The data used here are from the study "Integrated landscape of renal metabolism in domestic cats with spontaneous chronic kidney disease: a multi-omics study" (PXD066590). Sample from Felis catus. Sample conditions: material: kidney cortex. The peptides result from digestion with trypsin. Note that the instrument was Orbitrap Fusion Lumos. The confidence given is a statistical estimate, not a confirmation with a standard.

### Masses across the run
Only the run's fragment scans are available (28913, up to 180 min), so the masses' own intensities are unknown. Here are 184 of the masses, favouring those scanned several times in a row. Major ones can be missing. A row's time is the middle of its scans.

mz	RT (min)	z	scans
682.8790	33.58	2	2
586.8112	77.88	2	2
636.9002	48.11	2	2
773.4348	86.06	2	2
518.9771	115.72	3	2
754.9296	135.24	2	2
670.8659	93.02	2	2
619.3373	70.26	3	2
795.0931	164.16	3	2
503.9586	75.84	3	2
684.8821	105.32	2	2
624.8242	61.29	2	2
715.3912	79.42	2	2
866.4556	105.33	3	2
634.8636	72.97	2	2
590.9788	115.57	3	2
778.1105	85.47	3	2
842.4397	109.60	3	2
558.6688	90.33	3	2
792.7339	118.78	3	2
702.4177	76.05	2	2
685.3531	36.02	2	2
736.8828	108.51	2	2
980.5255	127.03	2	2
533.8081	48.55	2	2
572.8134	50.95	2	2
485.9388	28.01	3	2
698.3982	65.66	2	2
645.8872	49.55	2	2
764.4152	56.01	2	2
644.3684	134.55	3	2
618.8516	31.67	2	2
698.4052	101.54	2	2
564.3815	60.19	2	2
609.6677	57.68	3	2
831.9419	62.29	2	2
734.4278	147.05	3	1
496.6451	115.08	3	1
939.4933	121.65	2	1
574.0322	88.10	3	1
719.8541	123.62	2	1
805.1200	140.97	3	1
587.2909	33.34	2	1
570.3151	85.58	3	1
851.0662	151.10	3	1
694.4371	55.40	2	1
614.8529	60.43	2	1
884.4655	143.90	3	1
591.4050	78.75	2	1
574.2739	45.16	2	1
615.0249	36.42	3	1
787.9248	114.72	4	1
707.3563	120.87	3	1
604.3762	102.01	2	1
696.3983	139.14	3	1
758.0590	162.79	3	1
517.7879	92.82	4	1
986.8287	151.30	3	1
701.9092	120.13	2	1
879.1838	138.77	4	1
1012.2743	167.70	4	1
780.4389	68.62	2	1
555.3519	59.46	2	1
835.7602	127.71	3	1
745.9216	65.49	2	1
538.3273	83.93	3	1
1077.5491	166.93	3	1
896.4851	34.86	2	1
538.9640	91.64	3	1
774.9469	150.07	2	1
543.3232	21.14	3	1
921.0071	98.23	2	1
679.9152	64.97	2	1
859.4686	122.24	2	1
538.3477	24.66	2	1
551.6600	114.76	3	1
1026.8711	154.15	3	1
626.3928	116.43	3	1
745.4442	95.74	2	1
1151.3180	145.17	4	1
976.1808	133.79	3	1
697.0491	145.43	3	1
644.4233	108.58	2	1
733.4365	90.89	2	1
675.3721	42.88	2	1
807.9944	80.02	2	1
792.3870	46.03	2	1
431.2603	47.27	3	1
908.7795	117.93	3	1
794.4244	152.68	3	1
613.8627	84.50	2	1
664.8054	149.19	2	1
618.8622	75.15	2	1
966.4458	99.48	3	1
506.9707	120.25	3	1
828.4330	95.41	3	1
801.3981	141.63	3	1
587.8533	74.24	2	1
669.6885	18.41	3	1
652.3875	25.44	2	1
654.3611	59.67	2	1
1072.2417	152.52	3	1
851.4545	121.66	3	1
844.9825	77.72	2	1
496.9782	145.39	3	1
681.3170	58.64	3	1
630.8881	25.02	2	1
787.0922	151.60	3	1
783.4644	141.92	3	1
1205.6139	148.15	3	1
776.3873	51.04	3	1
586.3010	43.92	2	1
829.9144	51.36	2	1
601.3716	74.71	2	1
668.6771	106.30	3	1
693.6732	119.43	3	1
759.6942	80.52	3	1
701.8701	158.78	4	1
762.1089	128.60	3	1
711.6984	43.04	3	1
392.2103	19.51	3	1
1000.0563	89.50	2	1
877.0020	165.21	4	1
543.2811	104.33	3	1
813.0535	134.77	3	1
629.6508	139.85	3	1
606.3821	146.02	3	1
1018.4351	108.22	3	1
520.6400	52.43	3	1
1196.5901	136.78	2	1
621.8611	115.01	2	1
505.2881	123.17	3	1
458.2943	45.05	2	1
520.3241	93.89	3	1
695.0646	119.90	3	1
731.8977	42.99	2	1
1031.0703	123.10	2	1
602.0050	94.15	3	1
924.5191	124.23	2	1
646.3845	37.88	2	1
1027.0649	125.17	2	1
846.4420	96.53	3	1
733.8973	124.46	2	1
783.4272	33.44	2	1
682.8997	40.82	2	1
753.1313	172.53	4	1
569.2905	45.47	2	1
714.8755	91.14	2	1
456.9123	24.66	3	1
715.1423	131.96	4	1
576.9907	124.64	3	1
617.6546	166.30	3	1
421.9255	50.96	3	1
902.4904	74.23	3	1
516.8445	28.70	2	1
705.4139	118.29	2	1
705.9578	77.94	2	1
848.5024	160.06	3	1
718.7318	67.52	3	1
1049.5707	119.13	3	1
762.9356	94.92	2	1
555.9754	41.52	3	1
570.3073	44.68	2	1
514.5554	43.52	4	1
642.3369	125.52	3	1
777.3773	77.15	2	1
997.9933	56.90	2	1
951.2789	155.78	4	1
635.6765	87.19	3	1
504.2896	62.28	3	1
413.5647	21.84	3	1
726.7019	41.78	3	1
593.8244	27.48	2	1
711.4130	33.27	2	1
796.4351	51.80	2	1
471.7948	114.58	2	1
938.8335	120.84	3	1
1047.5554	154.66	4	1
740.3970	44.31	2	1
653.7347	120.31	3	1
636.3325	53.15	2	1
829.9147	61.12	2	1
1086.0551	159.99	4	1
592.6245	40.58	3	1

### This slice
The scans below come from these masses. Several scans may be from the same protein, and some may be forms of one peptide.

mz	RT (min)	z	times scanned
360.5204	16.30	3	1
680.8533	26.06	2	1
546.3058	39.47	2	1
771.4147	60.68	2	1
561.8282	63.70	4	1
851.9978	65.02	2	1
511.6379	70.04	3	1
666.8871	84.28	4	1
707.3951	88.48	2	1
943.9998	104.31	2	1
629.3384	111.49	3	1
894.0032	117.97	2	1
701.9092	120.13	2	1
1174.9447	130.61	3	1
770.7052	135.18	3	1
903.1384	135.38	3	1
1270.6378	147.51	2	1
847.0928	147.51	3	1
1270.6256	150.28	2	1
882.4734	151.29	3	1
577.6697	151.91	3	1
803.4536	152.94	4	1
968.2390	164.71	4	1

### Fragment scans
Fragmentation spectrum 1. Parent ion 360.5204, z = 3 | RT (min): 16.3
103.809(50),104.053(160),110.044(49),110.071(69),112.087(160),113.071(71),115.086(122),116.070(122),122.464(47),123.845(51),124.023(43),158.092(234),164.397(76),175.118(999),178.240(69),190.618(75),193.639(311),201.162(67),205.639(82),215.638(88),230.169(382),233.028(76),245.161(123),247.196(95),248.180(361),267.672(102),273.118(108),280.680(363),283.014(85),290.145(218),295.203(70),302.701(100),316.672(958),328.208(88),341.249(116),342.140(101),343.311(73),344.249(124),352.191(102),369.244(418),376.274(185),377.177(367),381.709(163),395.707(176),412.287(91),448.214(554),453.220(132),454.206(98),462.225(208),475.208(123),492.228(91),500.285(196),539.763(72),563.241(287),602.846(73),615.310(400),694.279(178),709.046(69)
Top candidate: [+229.1629]-RMDASDR
Reliability: 0.99
From: Aldehyde dehydrogenase domain-containing protein (ALDH2, A0ABI8ADG5)
Peaks accounted for:
mz,ion
175.118,y1+
290.145,y2+
377.177,y3+
448.214,y4+
563.241,y5+
694.279,y6+
193.639,b1++
316.672,b3++
352.191,b4++
395.707,b5++
453.220,b6++
158.092,y1-NH3+
273.118,y2-NH3+
500.285,b2-NH3+
615.310,b3-NH3+
104.053,M immonium
112.087,R-NH3 immonium
230.169,whole tag

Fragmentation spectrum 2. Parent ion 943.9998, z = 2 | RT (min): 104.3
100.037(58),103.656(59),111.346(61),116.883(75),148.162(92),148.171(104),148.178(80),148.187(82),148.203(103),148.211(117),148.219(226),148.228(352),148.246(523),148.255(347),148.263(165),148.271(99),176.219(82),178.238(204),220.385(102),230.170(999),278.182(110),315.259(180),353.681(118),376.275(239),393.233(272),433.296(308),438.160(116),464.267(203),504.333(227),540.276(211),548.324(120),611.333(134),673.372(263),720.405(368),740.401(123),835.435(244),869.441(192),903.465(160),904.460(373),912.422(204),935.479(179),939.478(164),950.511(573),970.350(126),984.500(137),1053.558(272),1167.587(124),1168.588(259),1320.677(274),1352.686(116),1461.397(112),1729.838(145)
Top candidate: [+229.1629]-YAFQEALN[+0.9840]SAGEK[+229.1629]
Reliability: 0.99
From: Thioredoxin domain-containing protein (A0ABI7Z5B6)
Peaks accounted for:
mz,ion
376.275,y1+
720.405,y5+
835.435,y6+
393.233,b1+
464.267,b2+
611.333,b3+
939.478,b6+
1167.587,b8+
935.479,prec-NH3++
230.170,whole tag

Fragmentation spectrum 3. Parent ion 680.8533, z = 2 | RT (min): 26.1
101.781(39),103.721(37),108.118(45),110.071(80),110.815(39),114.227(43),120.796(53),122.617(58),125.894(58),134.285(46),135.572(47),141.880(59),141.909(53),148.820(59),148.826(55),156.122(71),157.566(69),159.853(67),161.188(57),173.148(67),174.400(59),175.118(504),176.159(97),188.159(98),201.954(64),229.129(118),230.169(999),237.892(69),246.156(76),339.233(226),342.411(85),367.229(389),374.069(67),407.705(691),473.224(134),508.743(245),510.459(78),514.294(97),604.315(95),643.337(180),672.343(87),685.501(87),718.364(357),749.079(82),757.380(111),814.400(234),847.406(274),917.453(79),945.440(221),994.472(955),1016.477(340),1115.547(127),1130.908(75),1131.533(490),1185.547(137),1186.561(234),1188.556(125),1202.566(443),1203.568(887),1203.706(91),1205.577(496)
Top candidate: [+229.1629]-HFENGMAVAR
Reliability: 0.99
From: Cystathionine gamma-lyase (CTH, A0ABI7Y2U1)
Peaks accounted for:
mz,ion
175.118,y1+
246.156,y2+
718.364,y7+
847.406,y8+
994.472,y9+
367.229,b1+
514.294,b2+
643.337,b3+
757.380,b4+
814.400,b5+
407.705,b5++
945.440,b6+
473.224,b6++
1016.477,b7+
508.743,b7++
1115.547,b8+
229.129,y2-NH3+
339.233,a1+
672.343,prec-NH3++
110.071,H immonium
230.169,whole tag

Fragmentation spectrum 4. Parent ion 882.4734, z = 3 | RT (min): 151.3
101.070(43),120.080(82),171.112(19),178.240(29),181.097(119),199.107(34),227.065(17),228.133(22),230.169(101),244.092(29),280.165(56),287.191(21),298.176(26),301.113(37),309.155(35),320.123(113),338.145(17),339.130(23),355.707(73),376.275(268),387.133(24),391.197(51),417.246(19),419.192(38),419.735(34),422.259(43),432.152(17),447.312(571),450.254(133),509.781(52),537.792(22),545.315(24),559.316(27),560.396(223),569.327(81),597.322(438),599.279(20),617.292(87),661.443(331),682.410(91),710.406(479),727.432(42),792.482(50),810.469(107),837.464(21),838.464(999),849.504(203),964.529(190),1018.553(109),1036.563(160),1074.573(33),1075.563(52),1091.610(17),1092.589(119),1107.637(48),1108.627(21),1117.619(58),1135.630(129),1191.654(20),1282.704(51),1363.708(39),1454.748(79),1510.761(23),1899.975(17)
Top candidate: [+229.1629]-GYFIQPTVFGDVQDGMTIAK[+229.1629]
Reliability: 0.99
From: Aldehyde dehydrogenase domain-containing protein (ALDH2, A0ABI8ADG5)
Peaks accounted for:
mz,ion
376.275,y1+
447.312,y2+
560.396,y3+
661.443,y4+
792.482,y5+
849.504,y6+
964.529,y7+
1092.589,y8+
1191.654,y9+
1363.708,y11+
1510.761,y12+
287.191,b1+
450.254,b2+
597.322,b3+
710.406,b4+
838.464,b5+
1036.563,b7+
1135.630,b8+
1282.704,b9+
1454.748,b11+
1074.573,y8-H2O+
1075.563,y8-NH3+
537.792,y8-H2O++
1018.553,b7-H2O+
1117.619,b8-H2O+
422.259,a2+
569.327,a3+
682.410,a4+
810.469,a5+
1107.637,a8+
171.112,int PT-CO
181.097,int PT-H2O
199.107,int PT
228.133,int VQ
244.092,int QD
280.165,int PTV-H2O
298.176,int PTV
301.113,int QDG
320.123,int FGD
419.192,int VFGD
432.152,int QDGM
617.292,int PTVFGD
101.070,Q immonium
120.080,F immonium
230.169,whole tag

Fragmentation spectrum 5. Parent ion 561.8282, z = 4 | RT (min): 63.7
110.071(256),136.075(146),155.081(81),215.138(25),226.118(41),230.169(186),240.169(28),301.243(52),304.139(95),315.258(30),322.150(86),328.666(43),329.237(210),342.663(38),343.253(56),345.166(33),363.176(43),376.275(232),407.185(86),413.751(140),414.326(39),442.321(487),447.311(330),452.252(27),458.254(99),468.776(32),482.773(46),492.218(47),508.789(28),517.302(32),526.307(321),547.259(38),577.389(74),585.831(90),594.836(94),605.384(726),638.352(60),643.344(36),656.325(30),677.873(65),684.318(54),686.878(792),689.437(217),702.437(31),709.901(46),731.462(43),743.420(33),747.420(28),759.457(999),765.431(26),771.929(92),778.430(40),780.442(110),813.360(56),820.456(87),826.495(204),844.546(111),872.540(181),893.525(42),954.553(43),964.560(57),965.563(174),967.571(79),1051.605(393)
Top candidate: [+229.1629]-VIYPGLPSHPQHELAK[+229.1629]
Reliability: 0.99
From: Cystathionine gamma-lyase (CTH, A0ABI7Y2U1)
Peaks accounted for:
mz,ion
376.275,y1+
447.311,y2+
689.437,y4+
826.495,y5+
413.751,y5++
954.553,y6+
1051.605,y7+
526.307,y7++
594.836,y8++
638.352,y9++
686.878,y10++
458.254,y10+++
743.420,y11++
771.929,y12++
820.456,y13++
329.237,b1+
442.321,b2+
605.384,b3+
702.437,b4+
759.457,b5+
872.540,b6+
709.901,b11++
778.430,b12++
468.776,y6-H2O++
517.302,y7-H2O++
585.831,y8-H2O++
677.873,y10-H2O++
301.243,a1+
414.326,a2+
577.389,a3+
731.462,a5+
844.546,a6+
155.081,int PG
226.118,int PQ
304.139,int PSH-H2O
322.150,int PSH
363.176,int HPQ
452.252,int PGLPS
492.218,int PQHE
547.259,int PSHPQ
684.318,int PSHPQH
110.071,H immonium
136.075,Y immonium
230.169,whole tag

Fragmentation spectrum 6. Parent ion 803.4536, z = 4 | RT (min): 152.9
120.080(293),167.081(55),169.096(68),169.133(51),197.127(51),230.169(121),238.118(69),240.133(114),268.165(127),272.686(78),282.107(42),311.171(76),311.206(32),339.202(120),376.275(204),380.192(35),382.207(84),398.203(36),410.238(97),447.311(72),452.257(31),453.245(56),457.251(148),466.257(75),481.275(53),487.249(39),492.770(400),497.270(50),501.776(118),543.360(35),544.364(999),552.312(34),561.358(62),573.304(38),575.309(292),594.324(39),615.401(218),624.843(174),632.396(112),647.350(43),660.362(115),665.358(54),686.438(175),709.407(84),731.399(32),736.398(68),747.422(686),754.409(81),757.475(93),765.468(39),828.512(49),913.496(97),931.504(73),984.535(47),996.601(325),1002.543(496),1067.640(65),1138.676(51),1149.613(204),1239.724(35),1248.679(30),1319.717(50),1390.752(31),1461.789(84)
Top candidate: [+229.1629]-AFLADPSAFVAAAPVAAATTAAPAAAAAPAK[+229.1629]
Reliability: 0.99
From: Large ribosomal subunit protein uL10 (RPLP0, A0ABI7ZXW2)
Peaks accounted for:
mz,ion
376.275,y1+
447.311,y2+
544.364,y3+
272.686,y3++
615.401,y4+
686.438,y5+
757.475,y6+
828.512,y7+
996.601,y9+
1067.640,y10+
1138.676,y11+
1239.724,y12+
561.358,b3+
632.396,b4+
747.422,b5+
931.504,b7+
1002.543,b8+
1149.613,b9+
1248.679,b10+
1319.717,b11+
1390.752,b12+
1461.789,b13+
913.496,b7-H2O+
984.535,b8-H2O+
169.096,int AP
169.133,int PV-CO
197.127,int PV
240.133,int AAP
268.165,int APV
311.171,int AAAP
339.202,int AAPV
382.207,int PAAAA
410.238,int PVAAA
453.245,int PAAAAA
573.304,int PSAFVA
120.080,F immonium
230.169,whole tag

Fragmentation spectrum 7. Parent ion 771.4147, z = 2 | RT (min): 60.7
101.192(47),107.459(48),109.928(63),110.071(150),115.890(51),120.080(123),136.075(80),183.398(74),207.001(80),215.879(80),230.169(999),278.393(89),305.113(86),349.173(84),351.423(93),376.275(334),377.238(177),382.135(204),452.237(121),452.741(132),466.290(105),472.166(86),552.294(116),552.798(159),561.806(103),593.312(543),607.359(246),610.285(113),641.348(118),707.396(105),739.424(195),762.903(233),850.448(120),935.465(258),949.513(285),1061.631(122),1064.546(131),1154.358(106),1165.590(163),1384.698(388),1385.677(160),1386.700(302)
Top candidate: [+229.1629]-FTDINDSSGK[+229.1629]
Reliability: 0.99
From: WW domain-containing oxidoreductase (WWOX, A0ABI7WPK9)
Peaks accounted for:
mz,ion
376.275,y1+
607.359,y4+
949.513,y7+
1064.546,y8+
1165.590,y9+
377.238,b1+
593.312,b3+
935.465,b6+
762.903,prec-NH3++
120.080,F immonium
230.169,whole tag

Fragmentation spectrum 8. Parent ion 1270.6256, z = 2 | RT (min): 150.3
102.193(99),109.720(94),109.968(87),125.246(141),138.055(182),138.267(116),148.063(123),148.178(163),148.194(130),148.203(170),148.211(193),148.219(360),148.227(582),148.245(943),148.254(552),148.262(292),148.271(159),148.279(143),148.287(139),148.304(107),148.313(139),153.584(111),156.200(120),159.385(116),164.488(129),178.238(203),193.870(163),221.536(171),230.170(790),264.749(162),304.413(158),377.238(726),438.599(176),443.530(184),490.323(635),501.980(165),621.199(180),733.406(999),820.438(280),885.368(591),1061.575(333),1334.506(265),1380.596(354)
Top candidate: [+229.1629]-FLQN[+0.9840]SLGAVPSPVDC[+57.0215]YLC[+57.0215]NR
Reliability: 0.85
Other candidates: [+229.1629]-FLQ[+0.9840]NSLGAVPSPVDC[+57.0215]YLC[+57.0215]NR [0.05]
Too few site-determining ions to place the modification firmly.
From: Cystathionine gamma-lyase (CTH, A0ABI7Y2U1)
Fragments explained for the first candidate:
mz,ion
885.368,y6+
1380.596,y11+
377.238,b1+
490.323,b2+
733.406,b4+
820.438,b5+
1061.575,b8+
230.170,whole tag

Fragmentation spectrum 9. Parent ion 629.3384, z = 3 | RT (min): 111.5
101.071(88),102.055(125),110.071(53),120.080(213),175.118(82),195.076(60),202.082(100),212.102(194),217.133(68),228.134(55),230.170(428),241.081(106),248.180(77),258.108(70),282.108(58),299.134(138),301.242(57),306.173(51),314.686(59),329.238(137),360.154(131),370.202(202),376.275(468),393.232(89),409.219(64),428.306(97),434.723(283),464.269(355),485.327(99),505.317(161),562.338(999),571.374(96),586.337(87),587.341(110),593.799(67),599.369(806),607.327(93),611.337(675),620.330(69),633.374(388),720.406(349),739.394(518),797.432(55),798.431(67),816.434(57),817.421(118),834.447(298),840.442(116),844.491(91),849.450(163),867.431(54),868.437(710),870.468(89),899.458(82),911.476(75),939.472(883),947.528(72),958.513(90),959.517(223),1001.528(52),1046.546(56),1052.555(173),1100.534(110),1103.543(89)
Relative to scan 2, this peptide measures about 0.99 Da lighter. The peaks in common include scan 2's b1+, b2+, b3+, b6+, y1+ and y5+. Shifted by that mass: that scan's y6+ to 834.447.
Top candidate: [+229.1629]-YAFQEALNSAGEK[+229.1629]
Reliability: 0.99
From: Thioredoxin domain-containing protein (A0ABI7Z5B6)
Peaks accounted for:
mz,ion
376.275,y1+
505.317,y2+
562.338,y3+
633.374,y4+
720.406,y5+
834.447,y6+
947.528,y7+
393.232,b1+
464.269,b2+
611.337,b3+
739.394,b4+
868.437,b5+
939.472,b6+
1052.555,b7+
816.434,y6-H2O+
817.421,y6-NH3+
409.219,y6-NH3++
840.442,a5+
911.476,a6+
202.082,int NS
228.134,int LN
258.108,int QE
101.071,Q immonium
102.055,E immonium
120.080,F immonium
230.170,whole tag

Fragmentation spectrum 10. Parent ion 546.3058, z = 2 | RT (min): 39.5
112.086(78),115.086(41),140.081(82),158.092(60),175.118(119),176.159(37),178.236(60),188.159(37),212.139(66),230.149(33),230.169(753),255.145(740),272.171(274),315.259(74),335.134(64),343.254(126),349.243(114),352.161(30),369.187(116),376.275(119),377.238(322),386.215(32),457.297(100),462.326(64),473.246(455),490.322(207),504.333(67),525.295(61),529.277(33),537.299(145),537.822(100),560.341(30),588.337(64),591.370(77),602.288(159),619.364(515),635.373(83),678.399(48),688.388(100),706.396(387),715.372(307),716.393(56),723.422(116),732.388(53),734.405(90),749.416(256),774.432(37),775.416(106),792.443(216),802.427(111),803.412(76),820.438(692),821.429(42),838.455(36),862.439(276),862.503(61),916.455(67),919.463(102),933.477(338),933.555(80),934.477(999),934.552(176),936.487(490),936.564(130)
Top candidate: [+229.1629]-FLESNPR
Reliability: 0.99
From: Cystathionine gamma-lyase (CTH, A0ABI7Y2U1)
Peaks accounted for:
mz,ion
175.118,y1+
272.171,y2+
386.215,y3+
473.246,y4+
602.288,y5+
715.372,y6+
377.238,b1+
490.322,b2+
619.364,b3+
706.396,b4+
820.438,b5+
158.092,y1-NH3+
255.145,y2-NH3+
369.187,y3-NH3+
688.388,b4-H2O+
802.427,b5-H2O+
803.412,b5-NH3+
349.243,a1+
462.326,a2+
591.370,a3+
678.399,a4+
792.443,a5+
537.299,prec-H2O++
112.086,R-NH3 immonium
230.169,whole tag

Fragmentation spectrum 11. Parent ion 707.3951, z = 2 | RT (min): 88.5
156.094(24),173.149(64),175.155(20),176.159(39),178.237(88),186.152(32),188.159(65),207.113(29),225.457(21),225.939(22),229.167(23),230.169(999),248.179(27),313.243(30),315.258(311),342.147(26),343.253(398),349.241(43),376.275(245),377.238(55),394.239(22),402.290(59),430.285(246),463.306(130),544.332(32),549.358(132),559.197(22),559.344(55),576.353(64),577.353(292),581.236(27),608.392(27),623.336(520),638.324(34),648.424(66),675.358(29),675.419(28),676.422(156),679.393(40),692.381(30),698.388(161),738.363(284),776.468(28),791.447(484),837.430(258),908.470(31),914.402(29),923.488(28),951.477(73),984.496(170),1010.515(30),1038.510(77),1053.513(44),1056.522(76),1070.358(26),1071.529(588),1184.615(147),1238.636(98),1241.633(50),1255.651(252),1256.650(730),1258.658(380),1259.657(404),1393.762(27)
Top candidate: [+229.1629]-ISFVDC[+57.0215]SK[+229.1629]
Reliability: 0.99
From: Cystathionine gamma-lyase (CTH, A0ABI7Y2U1)
Peaks accounted for:
mz,ion
376.275,y1+
463.306,y2+
623.336,y3+
738.363,y4+
837.430,y5+
984.496,y6+
1071.529,y7+
343.253,b1+
430.285,b2+
577.353,b3+
676.422,b4+
791.447,b5+
951.477,b6+
1038.510,b7+
1053.513,y7-H2O+
559.344,b3-H2O+
315.258,a1+
402.290,a2+
549.358,a3+
648.424,a4+
923.488,a6+
1010.515,a7+
698.388,prec-H2O++
230.169,whole tag

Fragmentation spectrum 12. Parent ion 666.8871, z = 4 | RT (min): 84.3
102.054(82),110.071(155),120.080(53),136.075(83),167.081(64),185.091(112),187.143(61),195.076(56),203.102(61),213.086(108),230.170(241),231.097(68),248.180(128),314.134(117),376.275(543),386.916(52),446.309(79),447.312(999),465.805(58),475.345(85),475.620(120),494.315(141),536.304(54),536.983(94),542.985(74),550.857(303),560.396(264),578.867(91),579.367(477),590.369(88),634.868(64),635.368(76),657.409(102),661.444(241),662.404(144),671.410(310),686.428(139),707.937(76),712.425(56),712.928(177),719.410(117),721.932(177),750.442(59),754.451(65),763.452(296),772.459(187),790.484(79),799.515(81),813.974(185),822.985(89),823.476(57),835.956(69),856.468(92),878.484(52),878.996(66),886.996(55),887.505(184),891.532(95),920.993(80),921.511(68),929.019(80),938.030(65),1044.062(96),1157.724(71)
Top candidate: [+229.1629]-K[+229.1629]EITGIGPSTTTETETIAK[+229.1629]
Reliability: 0.99
From: VPS26, retromer complex component A (VPS26A, A0ABI7Y685)
Peaks accounted for:
mz,ion
376.275,y1+
447.312,y2+
560.396,y3+
661.444,y4+
790.484,y5+
891.532,y6+
465.805,b4++
494.315,b5++
550.857,b6++
1157.724,b7+
579.367,b7++
671.410,b9++
721.932,b10++
772.459,b11++
822.985,b12++
887.505,b13++
938.030,b14++
662.404,b9-H2O++
712.928,b10-H2O++
763.452,b11-H2O++
813.974,b12-H2O++
878.996,b13-NH3++
929.019,b14-H2O++
1044.062,b16-H2O++
167.081,int PS-H2O
185.091,int PS
203.102,int TT
213.086,int TE-H2O
231.097,int TE
102.054,E immonium
230.170,whole tag

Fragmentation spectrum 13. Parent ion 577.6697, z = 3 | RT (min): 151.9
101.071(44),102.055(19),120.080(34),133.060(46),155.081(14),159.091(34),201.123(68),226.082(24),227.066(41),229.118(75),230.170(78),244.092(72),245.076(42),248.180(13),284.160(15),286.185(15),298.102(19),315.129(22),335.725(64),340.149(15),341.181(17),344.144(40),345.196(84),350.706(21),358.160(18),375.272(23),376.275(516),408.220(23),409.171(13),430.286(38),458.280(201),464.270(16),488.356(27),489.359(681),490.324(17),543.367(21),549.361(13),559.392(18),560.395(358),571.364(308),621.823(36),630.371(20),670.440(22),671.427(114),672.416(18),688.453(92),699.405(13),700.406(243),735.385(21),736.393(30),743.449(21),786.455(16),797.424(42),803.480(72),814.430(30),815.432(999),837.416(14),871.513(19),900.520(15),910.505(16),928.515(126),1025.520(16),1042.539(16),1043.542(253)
Top candidate: [+229.1629]-DILEDLDQALK[+229.1629]
Reliability: 0.99
From: Cystathionine gamma-lyase (CTH, A0ABI7Y2U1)
Peaks accounted for:
mz,ion
376.275,y1+
489.359,y2+
560.395,y3+
688.453,y4+
803.480,y5+
345.196,b1+
458.280,b2+
571.364,b3+
700.406,b4+
815.432,b5+
928.515,b6+
1043.542,b7+
670.440,y4-H2O+
671.427,y4-NH3+
786.455,y5-NH3+
797.424,b5-H2O+
910.505,b6-H2O+
430.286,a2+
543.367,a3+
672.416,a4+
900.520,a6+
201.123,int DL-CO
227.066,int ED-H2O
229.118,int DL
244.092,int DQ
245.076,int ED
315.129,int DQA
340.149,int LED-H2O
344.144,int DLD
358.160,int LED
101.071,Q immonium
102.055,E immonium
230.170,whole tag

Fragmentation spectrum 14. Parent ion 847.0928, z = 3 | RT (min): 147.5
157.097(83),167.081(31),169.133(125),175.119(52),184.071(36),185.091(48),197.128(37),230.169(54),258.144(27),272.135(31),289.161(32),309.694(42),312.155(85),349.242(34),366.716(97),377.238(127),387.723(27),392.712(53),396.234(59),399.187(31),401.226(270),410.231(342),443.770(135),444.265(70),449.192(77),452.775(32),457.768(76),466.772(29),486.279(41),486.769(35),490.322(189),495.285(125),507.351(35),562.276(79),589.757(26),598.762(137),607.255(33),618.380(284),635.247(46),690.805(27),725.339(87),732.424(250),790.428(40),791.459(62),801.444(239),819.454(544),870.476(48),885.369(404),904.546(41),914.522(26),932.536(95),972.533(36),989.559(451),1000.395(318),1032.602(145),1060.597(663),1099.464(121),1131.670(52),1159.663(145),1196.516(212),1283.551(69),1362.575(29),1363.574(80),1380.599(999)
Compared with scan 8, the neutral mass is about 0.98 Da lighter. Shared peaks include scan 8's b1+, b2+, y6+ and y11+. Shifted by that mass: scan 8's b4+ to 732.424, b5+ to 819.454, b8+ to 1060.597.
Top candidate: [+229.1629]-FLQNSLGAVPSPVDC[+57.0215]YLC[+57.0215]NR
Reliability: 0.99
From: Cystathionine gamma-lyase (CTH, A0ABI7Y2U1)
Peaks accounted for:
mz,ion
175.119,y1+
289.161,y2+
449.192,y3+
562.276,y4+
725.339,y5+
885.369,y6+
1000.395,y7+
1099.464,y8+
1196.516,y9+
598.762,y9++
1283.551,y10+
1380.599,y11+
690.805,y11++
377.238,b1+
490.322,b2+
618.380,b3+
732.424,b4+
819.454,b5+
932.536,b6+
989.559,b7+
1060.597,b8+
1159.663,b9+
272.135,y2-NH3+
589.757,y9-H2O++
1363.574,y11-NH3+
801.444,b5-H2O+
914.522,b6-H2O+
972.533,b7-NH3+
349.242,a1+
791.459,a5+
904.546,a6+
1032.602,a8+
1131.670,a9+
157.097,int PS-CO
167.081,int PS-H2O
169.133,int VP-CO
185.091,int PS
197.128,int VP
258.144,int SLG
312.155,int PVD
399.187,int SPVD
635.247,int PVDC[+57.0215]Y
230.169,whole tag

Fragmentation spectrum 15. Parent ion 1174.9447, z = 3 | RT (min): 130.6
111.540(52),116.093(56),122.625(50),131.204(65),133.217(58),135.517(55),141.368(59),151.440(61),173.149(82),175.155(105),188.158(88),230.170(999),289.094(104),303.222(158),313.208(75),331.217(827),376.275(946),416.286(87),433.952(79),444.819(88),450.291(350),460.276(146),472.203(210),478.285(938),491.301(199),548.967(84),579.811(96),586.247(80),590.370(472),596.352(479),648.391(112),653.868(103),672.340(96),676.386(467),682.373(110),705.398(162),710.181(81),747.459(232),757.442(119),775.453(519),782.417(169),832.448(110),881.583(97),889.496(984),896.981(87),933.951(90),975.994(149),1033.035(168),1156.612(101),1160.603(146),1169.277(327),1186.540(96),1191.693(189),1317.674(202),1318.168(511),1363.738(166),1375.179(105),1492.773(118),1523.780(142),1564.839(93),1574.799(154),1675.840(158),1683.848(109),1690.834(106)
Top candidate: [+229.1629]-TFPTVNPSTGEVIC[+57.0215]QVAEGDK[+229.1629]EDVDK[+229.1629]
Reliability: 0.99
From: Aldehyde dehydrogenase domain-containing protein (ALDH2, A0ABI8ADG5)
Peaks accounted for:
mz,ion
376.275,y1+
491.301,y2+
590.370,y3+
705.398,y4+
1191.693,y6+
596.352,y6++
653.868,y7++
1363.738,y8+
682.373,y8++
782.417,y10++
975.994,y13++
1317.674,y20++
331.217,b1+
478.285,b2+
676.386,b4+
775.453,b5+
889.496,b6+
460.276,b2-H2O+
757.442,b5-H2O+
1156.612,b9-H2O+
303.222,a1+
450.291,a2+
648.391,a4+
747.459,a5+
1169.277,prec-NH3+++
289.094,int C[+57.0215]Q
472.203,int PSTGE
230.170,whole tag
1318.168,y20++ M+1

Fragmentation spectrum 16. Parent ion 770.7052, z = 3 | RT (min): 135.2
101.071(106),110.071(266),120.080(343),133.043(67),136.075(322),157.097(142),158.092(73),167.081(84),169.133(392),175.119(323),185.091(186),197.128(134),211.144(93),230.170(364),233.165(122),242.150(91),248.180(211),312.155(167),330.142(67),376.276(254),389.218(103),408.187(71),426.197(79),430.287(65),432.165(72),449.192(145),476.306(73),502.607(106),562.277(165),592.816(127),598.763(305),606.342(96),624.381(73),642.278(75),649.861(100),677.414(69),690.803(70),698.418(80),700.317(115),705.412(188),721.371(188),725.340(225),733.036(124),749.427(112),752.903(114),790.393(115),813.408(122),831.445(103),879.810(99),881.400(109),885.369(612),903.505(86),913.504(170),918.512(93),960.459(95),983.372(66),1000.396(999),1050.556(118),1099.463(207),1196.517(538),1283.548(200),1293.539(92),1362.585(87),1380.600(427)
Compared with scan 14, this peptide measures about 229.16 Da lighter. Recurring here: scan 14's y6+, y7+, y8+, y9+, y9++, y10+, y11+ and y11++. Shifted by that mass: scan 14's b3+ to 389.218.
Top candidate: FLQNSLGAVPSPVDC[+57.0215]YLC[+57.0215]NR
Reliability: 0.99
From: Cystathionine gamma-lyase (CTH, A0ABI7Y2U1)
Peaks accounted for:
mz,ion
175.119,y1+
449.192,y3+
562.277,y4+
725.340,y5+
885.369,y6+
1000.396,y7+
1099.463,y8+
1196.517,y9+
598.763,y9++
1283.548,y10+
642.278,y10++
1380.600,y11+
690.803,y11++
389.218,b3+
158.092,y1-NH3+
432.165,y3-NH3+
983.372,y7-NH3+
1362.585,y11-H2O+
233.165,a2+
157.097,int PS-CO
167.081,int PS-H2O
169.133,int VP-CO
185.091,int PS
197.128,int VP
242.150,int LQ
312.155,int PVD
330.142,int QNS
101.071,Q immonium
120.080,F immonium
133.043,C(cam) immonium
136.075,Y immonium

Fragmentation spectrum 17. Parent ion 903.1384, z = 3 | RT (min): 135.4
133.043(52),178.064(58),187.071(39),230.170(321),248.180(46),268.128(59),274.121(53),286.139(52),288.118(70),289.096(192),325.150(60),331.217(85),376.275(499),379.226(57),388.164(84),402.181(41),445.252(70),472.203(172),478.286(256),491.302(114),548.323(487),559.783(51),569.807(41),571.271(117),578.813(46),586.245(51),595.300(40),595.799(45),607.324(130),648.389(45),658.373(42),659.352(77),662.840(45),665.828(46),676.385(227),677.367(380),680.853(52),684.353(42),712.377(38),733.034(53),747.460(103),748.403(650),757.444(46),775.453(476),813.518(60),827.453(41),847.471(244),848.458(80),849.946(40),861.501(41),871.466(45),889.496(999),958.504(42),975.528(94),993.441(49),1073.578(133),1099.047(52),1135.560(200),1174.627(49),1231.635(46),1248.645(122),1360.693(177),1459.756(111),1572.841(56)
Against scan 15, the neutral mass is about 815.42 Da lighter. Recurring here: scan 15's b1+, b2+, b4+, b5+, b6+, y1+ and y2+. Shifted by that mass: scan 15's y8+ to 548.323 (y3+ here).
Top candidate: [+229.1629]-TFPTVNPSTGEVIC[+57.0215]QVAEGDK[+229.1629]
Reliability: 0.99
From: Aldehyde dehydrogenase domain-containing protein (ALDH2, A0ABI8ADG5)
Peaks accounted for:
mz,ion
376.275,y1+
491.302,y2+
548.323,y3+
677.367,y4+
748.403,y5+
847.471,y6+
975.528,y7+
1135.560,y8+
1248.645,y9+
331.217,b1+
478.286,b2+
676.385,b4+
775.453,b5+
889.496,b6+
1073.578,b8+
1174.627,b9+
1360.693,b11+
1459.756,b12+
1572.841,b13+
659.352,y4-H2O+
958.504,y7-NH3+
658.373,b4-H2O+
757.444,b5-H2O+
648.389,a4+
747.460,a5+
861.501,a6+
187.071,int GE
268.128,int PST-H2O
274.121,int IC[+57.0215]
286.139,int PST
288.118,int TGE
289.096,int C[+57.0215]Q
388.164,int C[+57.0215]QV
402.181,int IC[+57.0215]Q
472.203,int PSTGE
571.271,int PSTGEV
133.043,C(cam) immonium
230.170,whole tag

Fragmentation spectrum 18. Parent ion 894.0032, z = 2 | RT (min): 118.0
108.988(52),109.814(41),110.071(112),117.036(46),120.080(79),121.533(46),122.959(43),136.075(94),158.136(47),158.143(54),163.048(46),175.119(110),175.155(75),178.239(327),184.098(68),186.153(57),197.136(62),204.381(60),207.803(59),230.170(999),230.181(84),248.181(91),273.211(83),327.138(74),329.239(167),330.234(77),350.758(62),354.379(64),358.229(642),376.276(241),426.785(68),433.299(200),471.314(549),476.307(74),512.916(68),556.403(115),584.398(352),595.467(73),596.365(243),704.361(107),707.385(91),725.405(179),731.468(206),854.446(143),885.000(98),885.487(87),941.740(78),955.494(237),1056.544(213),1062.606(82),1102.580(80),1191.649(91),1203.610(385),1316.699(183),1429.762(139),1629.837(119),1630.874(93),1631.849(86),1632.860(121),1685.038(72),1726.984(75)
Top candidate: [+229.1629]-QLIFTTEEYGK[+229.1629]
Reliability: 0.99
From: Translin associated factor X (TSNAX, A0ABI7XEE0)
Peaks accounted for:
mz,ion
376.276,y1+
433.299,y2+
596.365,y3+
725.405,y4+
854.446,y5+
955.494,y6+
1056.544,y7+
1203.610,y8+
1316.699,y9+
358.229,b1+
471.314,b2+
584.398,b3+
731.468,b4+
1062.606,b7+
1191.649,b8+
330.234,a1+
556.403,a3+
885.000,prec-H2O++
885.487,prec-NH3++
120.080,F immonium
136.075,Y immonium
230.170,whole tag

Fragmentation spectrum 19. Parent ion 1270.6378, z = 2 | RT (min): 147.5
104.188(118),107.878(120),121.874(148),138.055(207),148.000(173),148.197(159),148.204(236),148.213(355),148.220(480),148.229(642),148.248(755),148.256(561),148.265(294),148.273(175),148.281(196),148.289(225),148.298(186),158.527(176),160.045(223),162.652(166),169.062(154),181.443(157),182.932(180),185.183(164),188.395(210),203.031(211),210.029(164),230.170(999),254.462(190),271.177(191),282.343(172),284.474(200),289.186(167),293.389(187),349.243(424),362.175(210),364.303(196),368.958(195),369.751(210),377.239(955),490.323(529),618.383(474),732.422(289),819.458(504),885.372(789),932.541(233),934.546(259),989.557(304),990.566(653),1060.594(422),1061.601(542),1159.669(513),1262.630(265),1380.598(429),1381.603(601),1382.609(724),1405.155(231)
Top candidate: [+229.1629]-FLQNSLGAVPSPVDC[+57.0215]YLC[+57.0215]NR at M+1
Reliability: 0.99
From: Cystathionine gamma-lyase (CTH, A0ABI7Y2U1)
Peaks accounted for:
mz,ion
885.372,y6+
1380.598,y11+
377.239,b1+
490.323,b2+
618.383,b3+
732.422,b4+
819.458,b5+
932.541,b6+
989.557,b7+
1060.594,b8+
1159.669,b9+
349.243,a1+
230.170,whole tag
990.566,b7+ M+1
1061.601,b8+ M+1
1381.603,y11+ M+1
1382.609,y11+ M+2

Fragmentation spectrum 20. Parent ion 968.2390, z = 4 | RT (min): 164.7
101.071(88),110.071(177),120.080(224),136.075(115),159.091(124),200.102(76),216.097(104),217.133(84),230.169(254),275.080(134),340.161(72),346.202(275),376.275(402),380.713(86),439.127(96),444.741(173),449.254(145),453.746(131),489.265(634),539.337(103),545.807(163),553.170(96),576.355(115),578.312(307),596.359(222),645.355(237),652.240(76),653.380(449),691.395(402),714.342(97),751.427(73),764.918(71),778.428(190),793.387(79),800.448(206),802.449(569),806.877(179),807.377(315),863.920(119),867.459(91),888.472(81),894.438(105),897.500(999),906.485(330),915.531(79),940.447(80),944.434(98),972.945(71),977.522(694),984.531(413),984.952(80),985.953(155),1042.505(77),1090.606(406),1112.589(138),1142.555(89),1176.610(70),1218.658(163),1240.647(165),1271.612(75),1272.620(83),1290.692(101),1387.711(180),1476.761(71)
Top candidate: [+229.1629]-ANYLSQALQAGTVWVNC[+57.0215]YDVFGAQSPFGGYK[+229.1629]
Reliability: 0.99
From: Aldehyde dehydrogenase domain-containing protein (ALDH2, A0ABI8ADG5)
Peaks accounted for:
mz,ion
376.275,y1+
539.337,y2+
596.359,y3+
653.380,y4+
800.448,y5+
897.500,y6+
449.254,y6++
984.531,y7+
1112.589,y8+
1240.647,y10+
1387.711,y11+
578.312,b3+
691.395,b4+
778.428,b5+
906.485,b6+
977.522,b7+
1090.606,b8+
1218.658,b9+
888.472,b6-H2O+
200.102,int QA
216.097,int SQ
275.080,int NC[+57.0215]
439.127,int C[+57.0215]YD
553.170,int NC[+57.0215]YD
101.071,Q immonium
120.080,F immonium
136.075,Y immonium
159.091,W immonium
230.169,whole tag
Likely co-fragmented peptide: [+229.1629]-EFSAETFTFHADLC[+57.0215]TLPEAEK[+229.1629], charge 3, m/z 967.82; its peaks: y3+ 576.355, b5+ 793.387, y5+ 802.449, b6+ 894.438, y6+ 915.531, b8+ 1142.555, y8+ 1176.610

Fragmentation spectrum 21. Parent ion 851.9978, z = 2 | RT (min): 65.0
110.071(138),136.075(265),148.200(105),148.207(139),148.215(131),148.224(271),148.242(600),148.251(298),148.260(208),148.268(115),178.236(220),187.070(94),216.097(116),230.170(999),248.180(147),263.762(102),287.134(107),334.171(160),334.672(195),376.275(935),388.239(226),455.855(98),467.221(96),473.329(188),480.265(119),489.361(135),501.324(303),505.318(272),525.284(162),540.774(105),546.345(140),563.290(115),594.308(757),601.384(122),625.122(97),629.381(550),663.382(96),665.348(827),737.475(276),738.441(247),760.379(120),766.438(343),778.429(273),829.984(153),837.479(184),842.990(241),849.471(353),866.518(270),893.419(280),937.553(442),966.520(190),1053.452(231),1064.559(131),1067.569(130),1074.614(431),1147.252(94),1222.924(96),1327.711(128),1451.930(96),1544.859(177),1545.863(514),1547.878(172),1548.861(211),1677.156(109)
Top candidate: [+229.1629]-GTLQHAETFLK[+229.1629]
Reliability: 0.99
From: Cystathionine gamma-lyase (CTH, A0ABI7Y2U1)
Peaks accounted for:
mz,ion
376.275,y1+
489.361,y2+
737.475,y4+
866.518,y5+
937.553,y6+
1074.614,y7+
388.239,b2+
501.324,b3+
629.381,b4+
766.438,b5+
837.479,b6+
966.520,b7+
1067.569,b8+
1327.711,b10+
525.284,b8-H2O++
473.329,a3+
601.384,a4+
738.441,a5+
842.990,prec-H2O++
110.071,H immonium
230.170,whole tag

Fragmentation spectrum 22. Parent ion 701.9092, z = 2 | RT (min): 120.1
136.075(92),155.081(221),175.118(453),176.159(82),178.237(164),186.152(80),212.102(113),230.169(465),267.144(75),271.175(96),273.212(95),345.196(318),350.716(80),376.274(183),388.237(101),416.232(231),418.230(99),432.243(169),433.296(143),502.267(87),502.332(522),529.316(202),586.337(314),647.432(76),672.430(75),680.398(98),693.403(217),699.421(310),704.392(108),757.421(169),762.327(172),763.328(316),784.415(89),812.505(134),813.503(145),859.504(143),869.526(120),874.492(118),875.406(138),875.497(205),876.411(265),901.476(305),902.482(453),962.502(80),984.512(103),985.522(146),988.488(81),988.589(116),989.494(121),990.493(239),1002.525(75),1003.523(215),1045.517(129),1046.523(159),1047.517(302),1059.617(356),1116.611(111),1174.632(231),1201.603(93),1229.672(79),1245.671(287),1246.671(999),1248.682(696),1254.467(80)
Top candidate: [+229.1629]-DALGISDTLIR
Reliability: 0.99
From: Cystathionine gamma-lyase (CTH, A0ABI7Y2U1)
Peaks accounted for:
mz,ion
175.118,y1+
502.332,y4+
704.392,y6+
874.492,y8+
345.196,b1+
416.232,b2+
529.316,b3+
586.337,b4+
699.421,b5+
901.476,b7+
1002.525,b8+
271.175,y2-NH3+
984.512,b8-H2O+
388.237,a2+
230.169,whole tag

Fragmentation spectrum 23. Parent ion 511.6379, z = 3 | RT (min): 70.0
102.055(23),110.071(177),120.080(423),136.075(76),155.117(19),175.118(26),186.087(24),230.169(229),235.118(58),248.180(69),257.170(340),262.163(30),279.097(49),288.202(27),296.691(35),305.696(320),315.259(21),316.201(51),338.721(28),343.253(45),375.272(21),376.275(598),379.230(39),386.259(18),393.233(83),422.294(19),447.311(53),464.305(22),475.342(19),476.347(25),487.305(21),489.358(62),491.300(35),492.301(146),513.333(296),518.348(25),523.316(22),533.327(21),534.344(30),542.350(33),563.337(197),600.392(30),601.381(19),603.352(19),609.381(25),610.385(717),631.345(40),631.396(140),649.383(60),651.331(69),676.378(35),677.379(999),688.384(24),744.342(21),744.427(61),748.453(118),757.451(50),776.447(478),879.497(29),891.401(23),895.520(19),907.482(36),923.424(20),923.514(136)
Top candidate: [+229.1629]-YVANVFPHK[+229.1629]
Reliability: 0.99
From: inorganic diphosphatase (PPA2, A0ABI7ZF46)
Peaks accounted for:
mz,ion
376.275,y1+
513.333,y2+
257.170,y2++
610.385,y3+
305.696,y3++
757.451,y4+
379.230,y4++
393.233,b1+
492.301,b2+
563.337,b3+
677.379,b4+
776.447,b5+
923.514,b6+
464.305,a2+
649.383,a4+
748.453,a5+
895.520,a6+
186.087,int AN
235.118,int PH
110.071,H immonium
120.080,F immonium
136.075,Y immonium
230.169,whole tag

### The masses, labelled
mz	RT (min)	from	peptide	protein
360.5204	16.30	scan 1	[+229.1629]-RMDASDR	ALDH2
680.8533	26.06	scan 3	[+229.1629]-HFENGMAVAR	CTH
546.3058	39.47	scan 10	[+229.1629]-FLESNPR	CTH
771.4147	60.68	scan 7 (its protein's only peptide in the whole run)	[+229.1629]-FTDINDSSGK[+229.1629]	WWOX (rests on one peptide)
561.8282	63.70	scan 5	[+229.1629]-VIYPGLPSHPQHELAK[+229.1629]	CTH
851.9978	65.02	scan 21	[+229.1629]-GTLQHAETFLK[+229.1629]	CTH
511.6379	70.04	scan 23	[+229.1629]-YVANVFPHK[+229.1629]	PPA2
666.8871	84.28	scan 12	[+229.1629]-K[+229.1629]EITGIGPSTTTETETIAK[+229.1629]	VPS26A
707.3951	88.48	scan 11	[+229.1629]-ISFVDC[+57.0215]SK[+229.1629]	CTH
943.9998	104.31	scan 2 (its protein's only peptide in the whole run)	[+229.1629]-YAFQEALN[+0.9840]SAGEK[+229.1629]	Thioredoxin domain-containing protein (A0ABI7Z5B6) (rests on one peptide)
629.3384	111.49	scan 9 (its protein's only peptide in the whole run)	[+229.1629]-YAFQEALNSAGEK[+229.1629]	Thioredoxin domain-containing protein (A0ABI7Z5B6) (rests on one peptide)
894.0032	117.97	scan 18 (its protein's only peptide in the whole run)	[+229.1629]-QLIFTTEEYGK[+229.1629]	TSNAX (rests on one peptide)
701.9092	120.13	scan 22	[+229.1629]-DALGISDTLIR	CTH
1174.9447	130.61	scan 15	[+229.1629]-TFPTVNPSTGEVIC[+57.0215]QVAEGDK[+229.1629]EDVDK[+229.1629]	ALDH2
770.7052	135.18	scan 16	FLQNSLGAVPSPVDC[+57.0215]YLC[+57.0215]NR	CTH
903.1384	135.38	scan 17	[+229.1629]-TFPTVNPSTGEVIC[+57.0215]QVAEGDK[+229.1629]	ALDH2
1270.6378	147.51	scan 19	[+229.1629]-FLQNSLGAVPSPVDC[+57.0215]YLC[+57.0215]NR at M+1	CTH
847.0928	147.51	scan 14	[+229.1629]-FLQNSLGAVPSPVDC[+57.0215]YLC[+57.0215]NR	CTH
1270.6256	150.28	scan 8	[+229.1629]-FLQN[+0.9840]SLGAVPSPVDC[+57.0215]YLC[+57.0215]NR (site uncertain)	CTH
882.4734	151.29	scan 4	[+229.1629]-GYFIQPTVFGDVQDGMTIAK[+229.1629]	ALDH2
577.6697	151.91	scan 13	[+229.1629]-DILEDLDQALK[+229.1629]	CTH
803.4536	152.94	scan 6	[+229.1629]-AFLADPSAFVAAAPVAAATTAAPAAAAAPAK[+229.1629]	RPLP0
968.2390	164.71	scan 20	[+229.1629]-ANYLSQALQAGTVWVNC[+57.0215]YDVFGAQSPFGGYK[+229.1629]	ALDH2

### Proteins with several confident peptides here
- Scans 1, 4, 15, 17 and 20: 5 peptides of Aldehyde dehydrogenase domain-containing protein (ALDH2, A0ABI8ADG5). These scans cover residues 53-78, 95-101, 395-414 and 456-486 of its 596 residues.
- Scans 3, 5, 8, 10, 11, 13, 14, 16, 19, 21 and 22: 8 peptides of Cystathionine gamma-lyase (CTH, A0ABI7Y2U1). These scans cover residues 132-139, 238-257, 269-285, 289-304, 320-330, 365-375 and 385-395 of its 405 residues.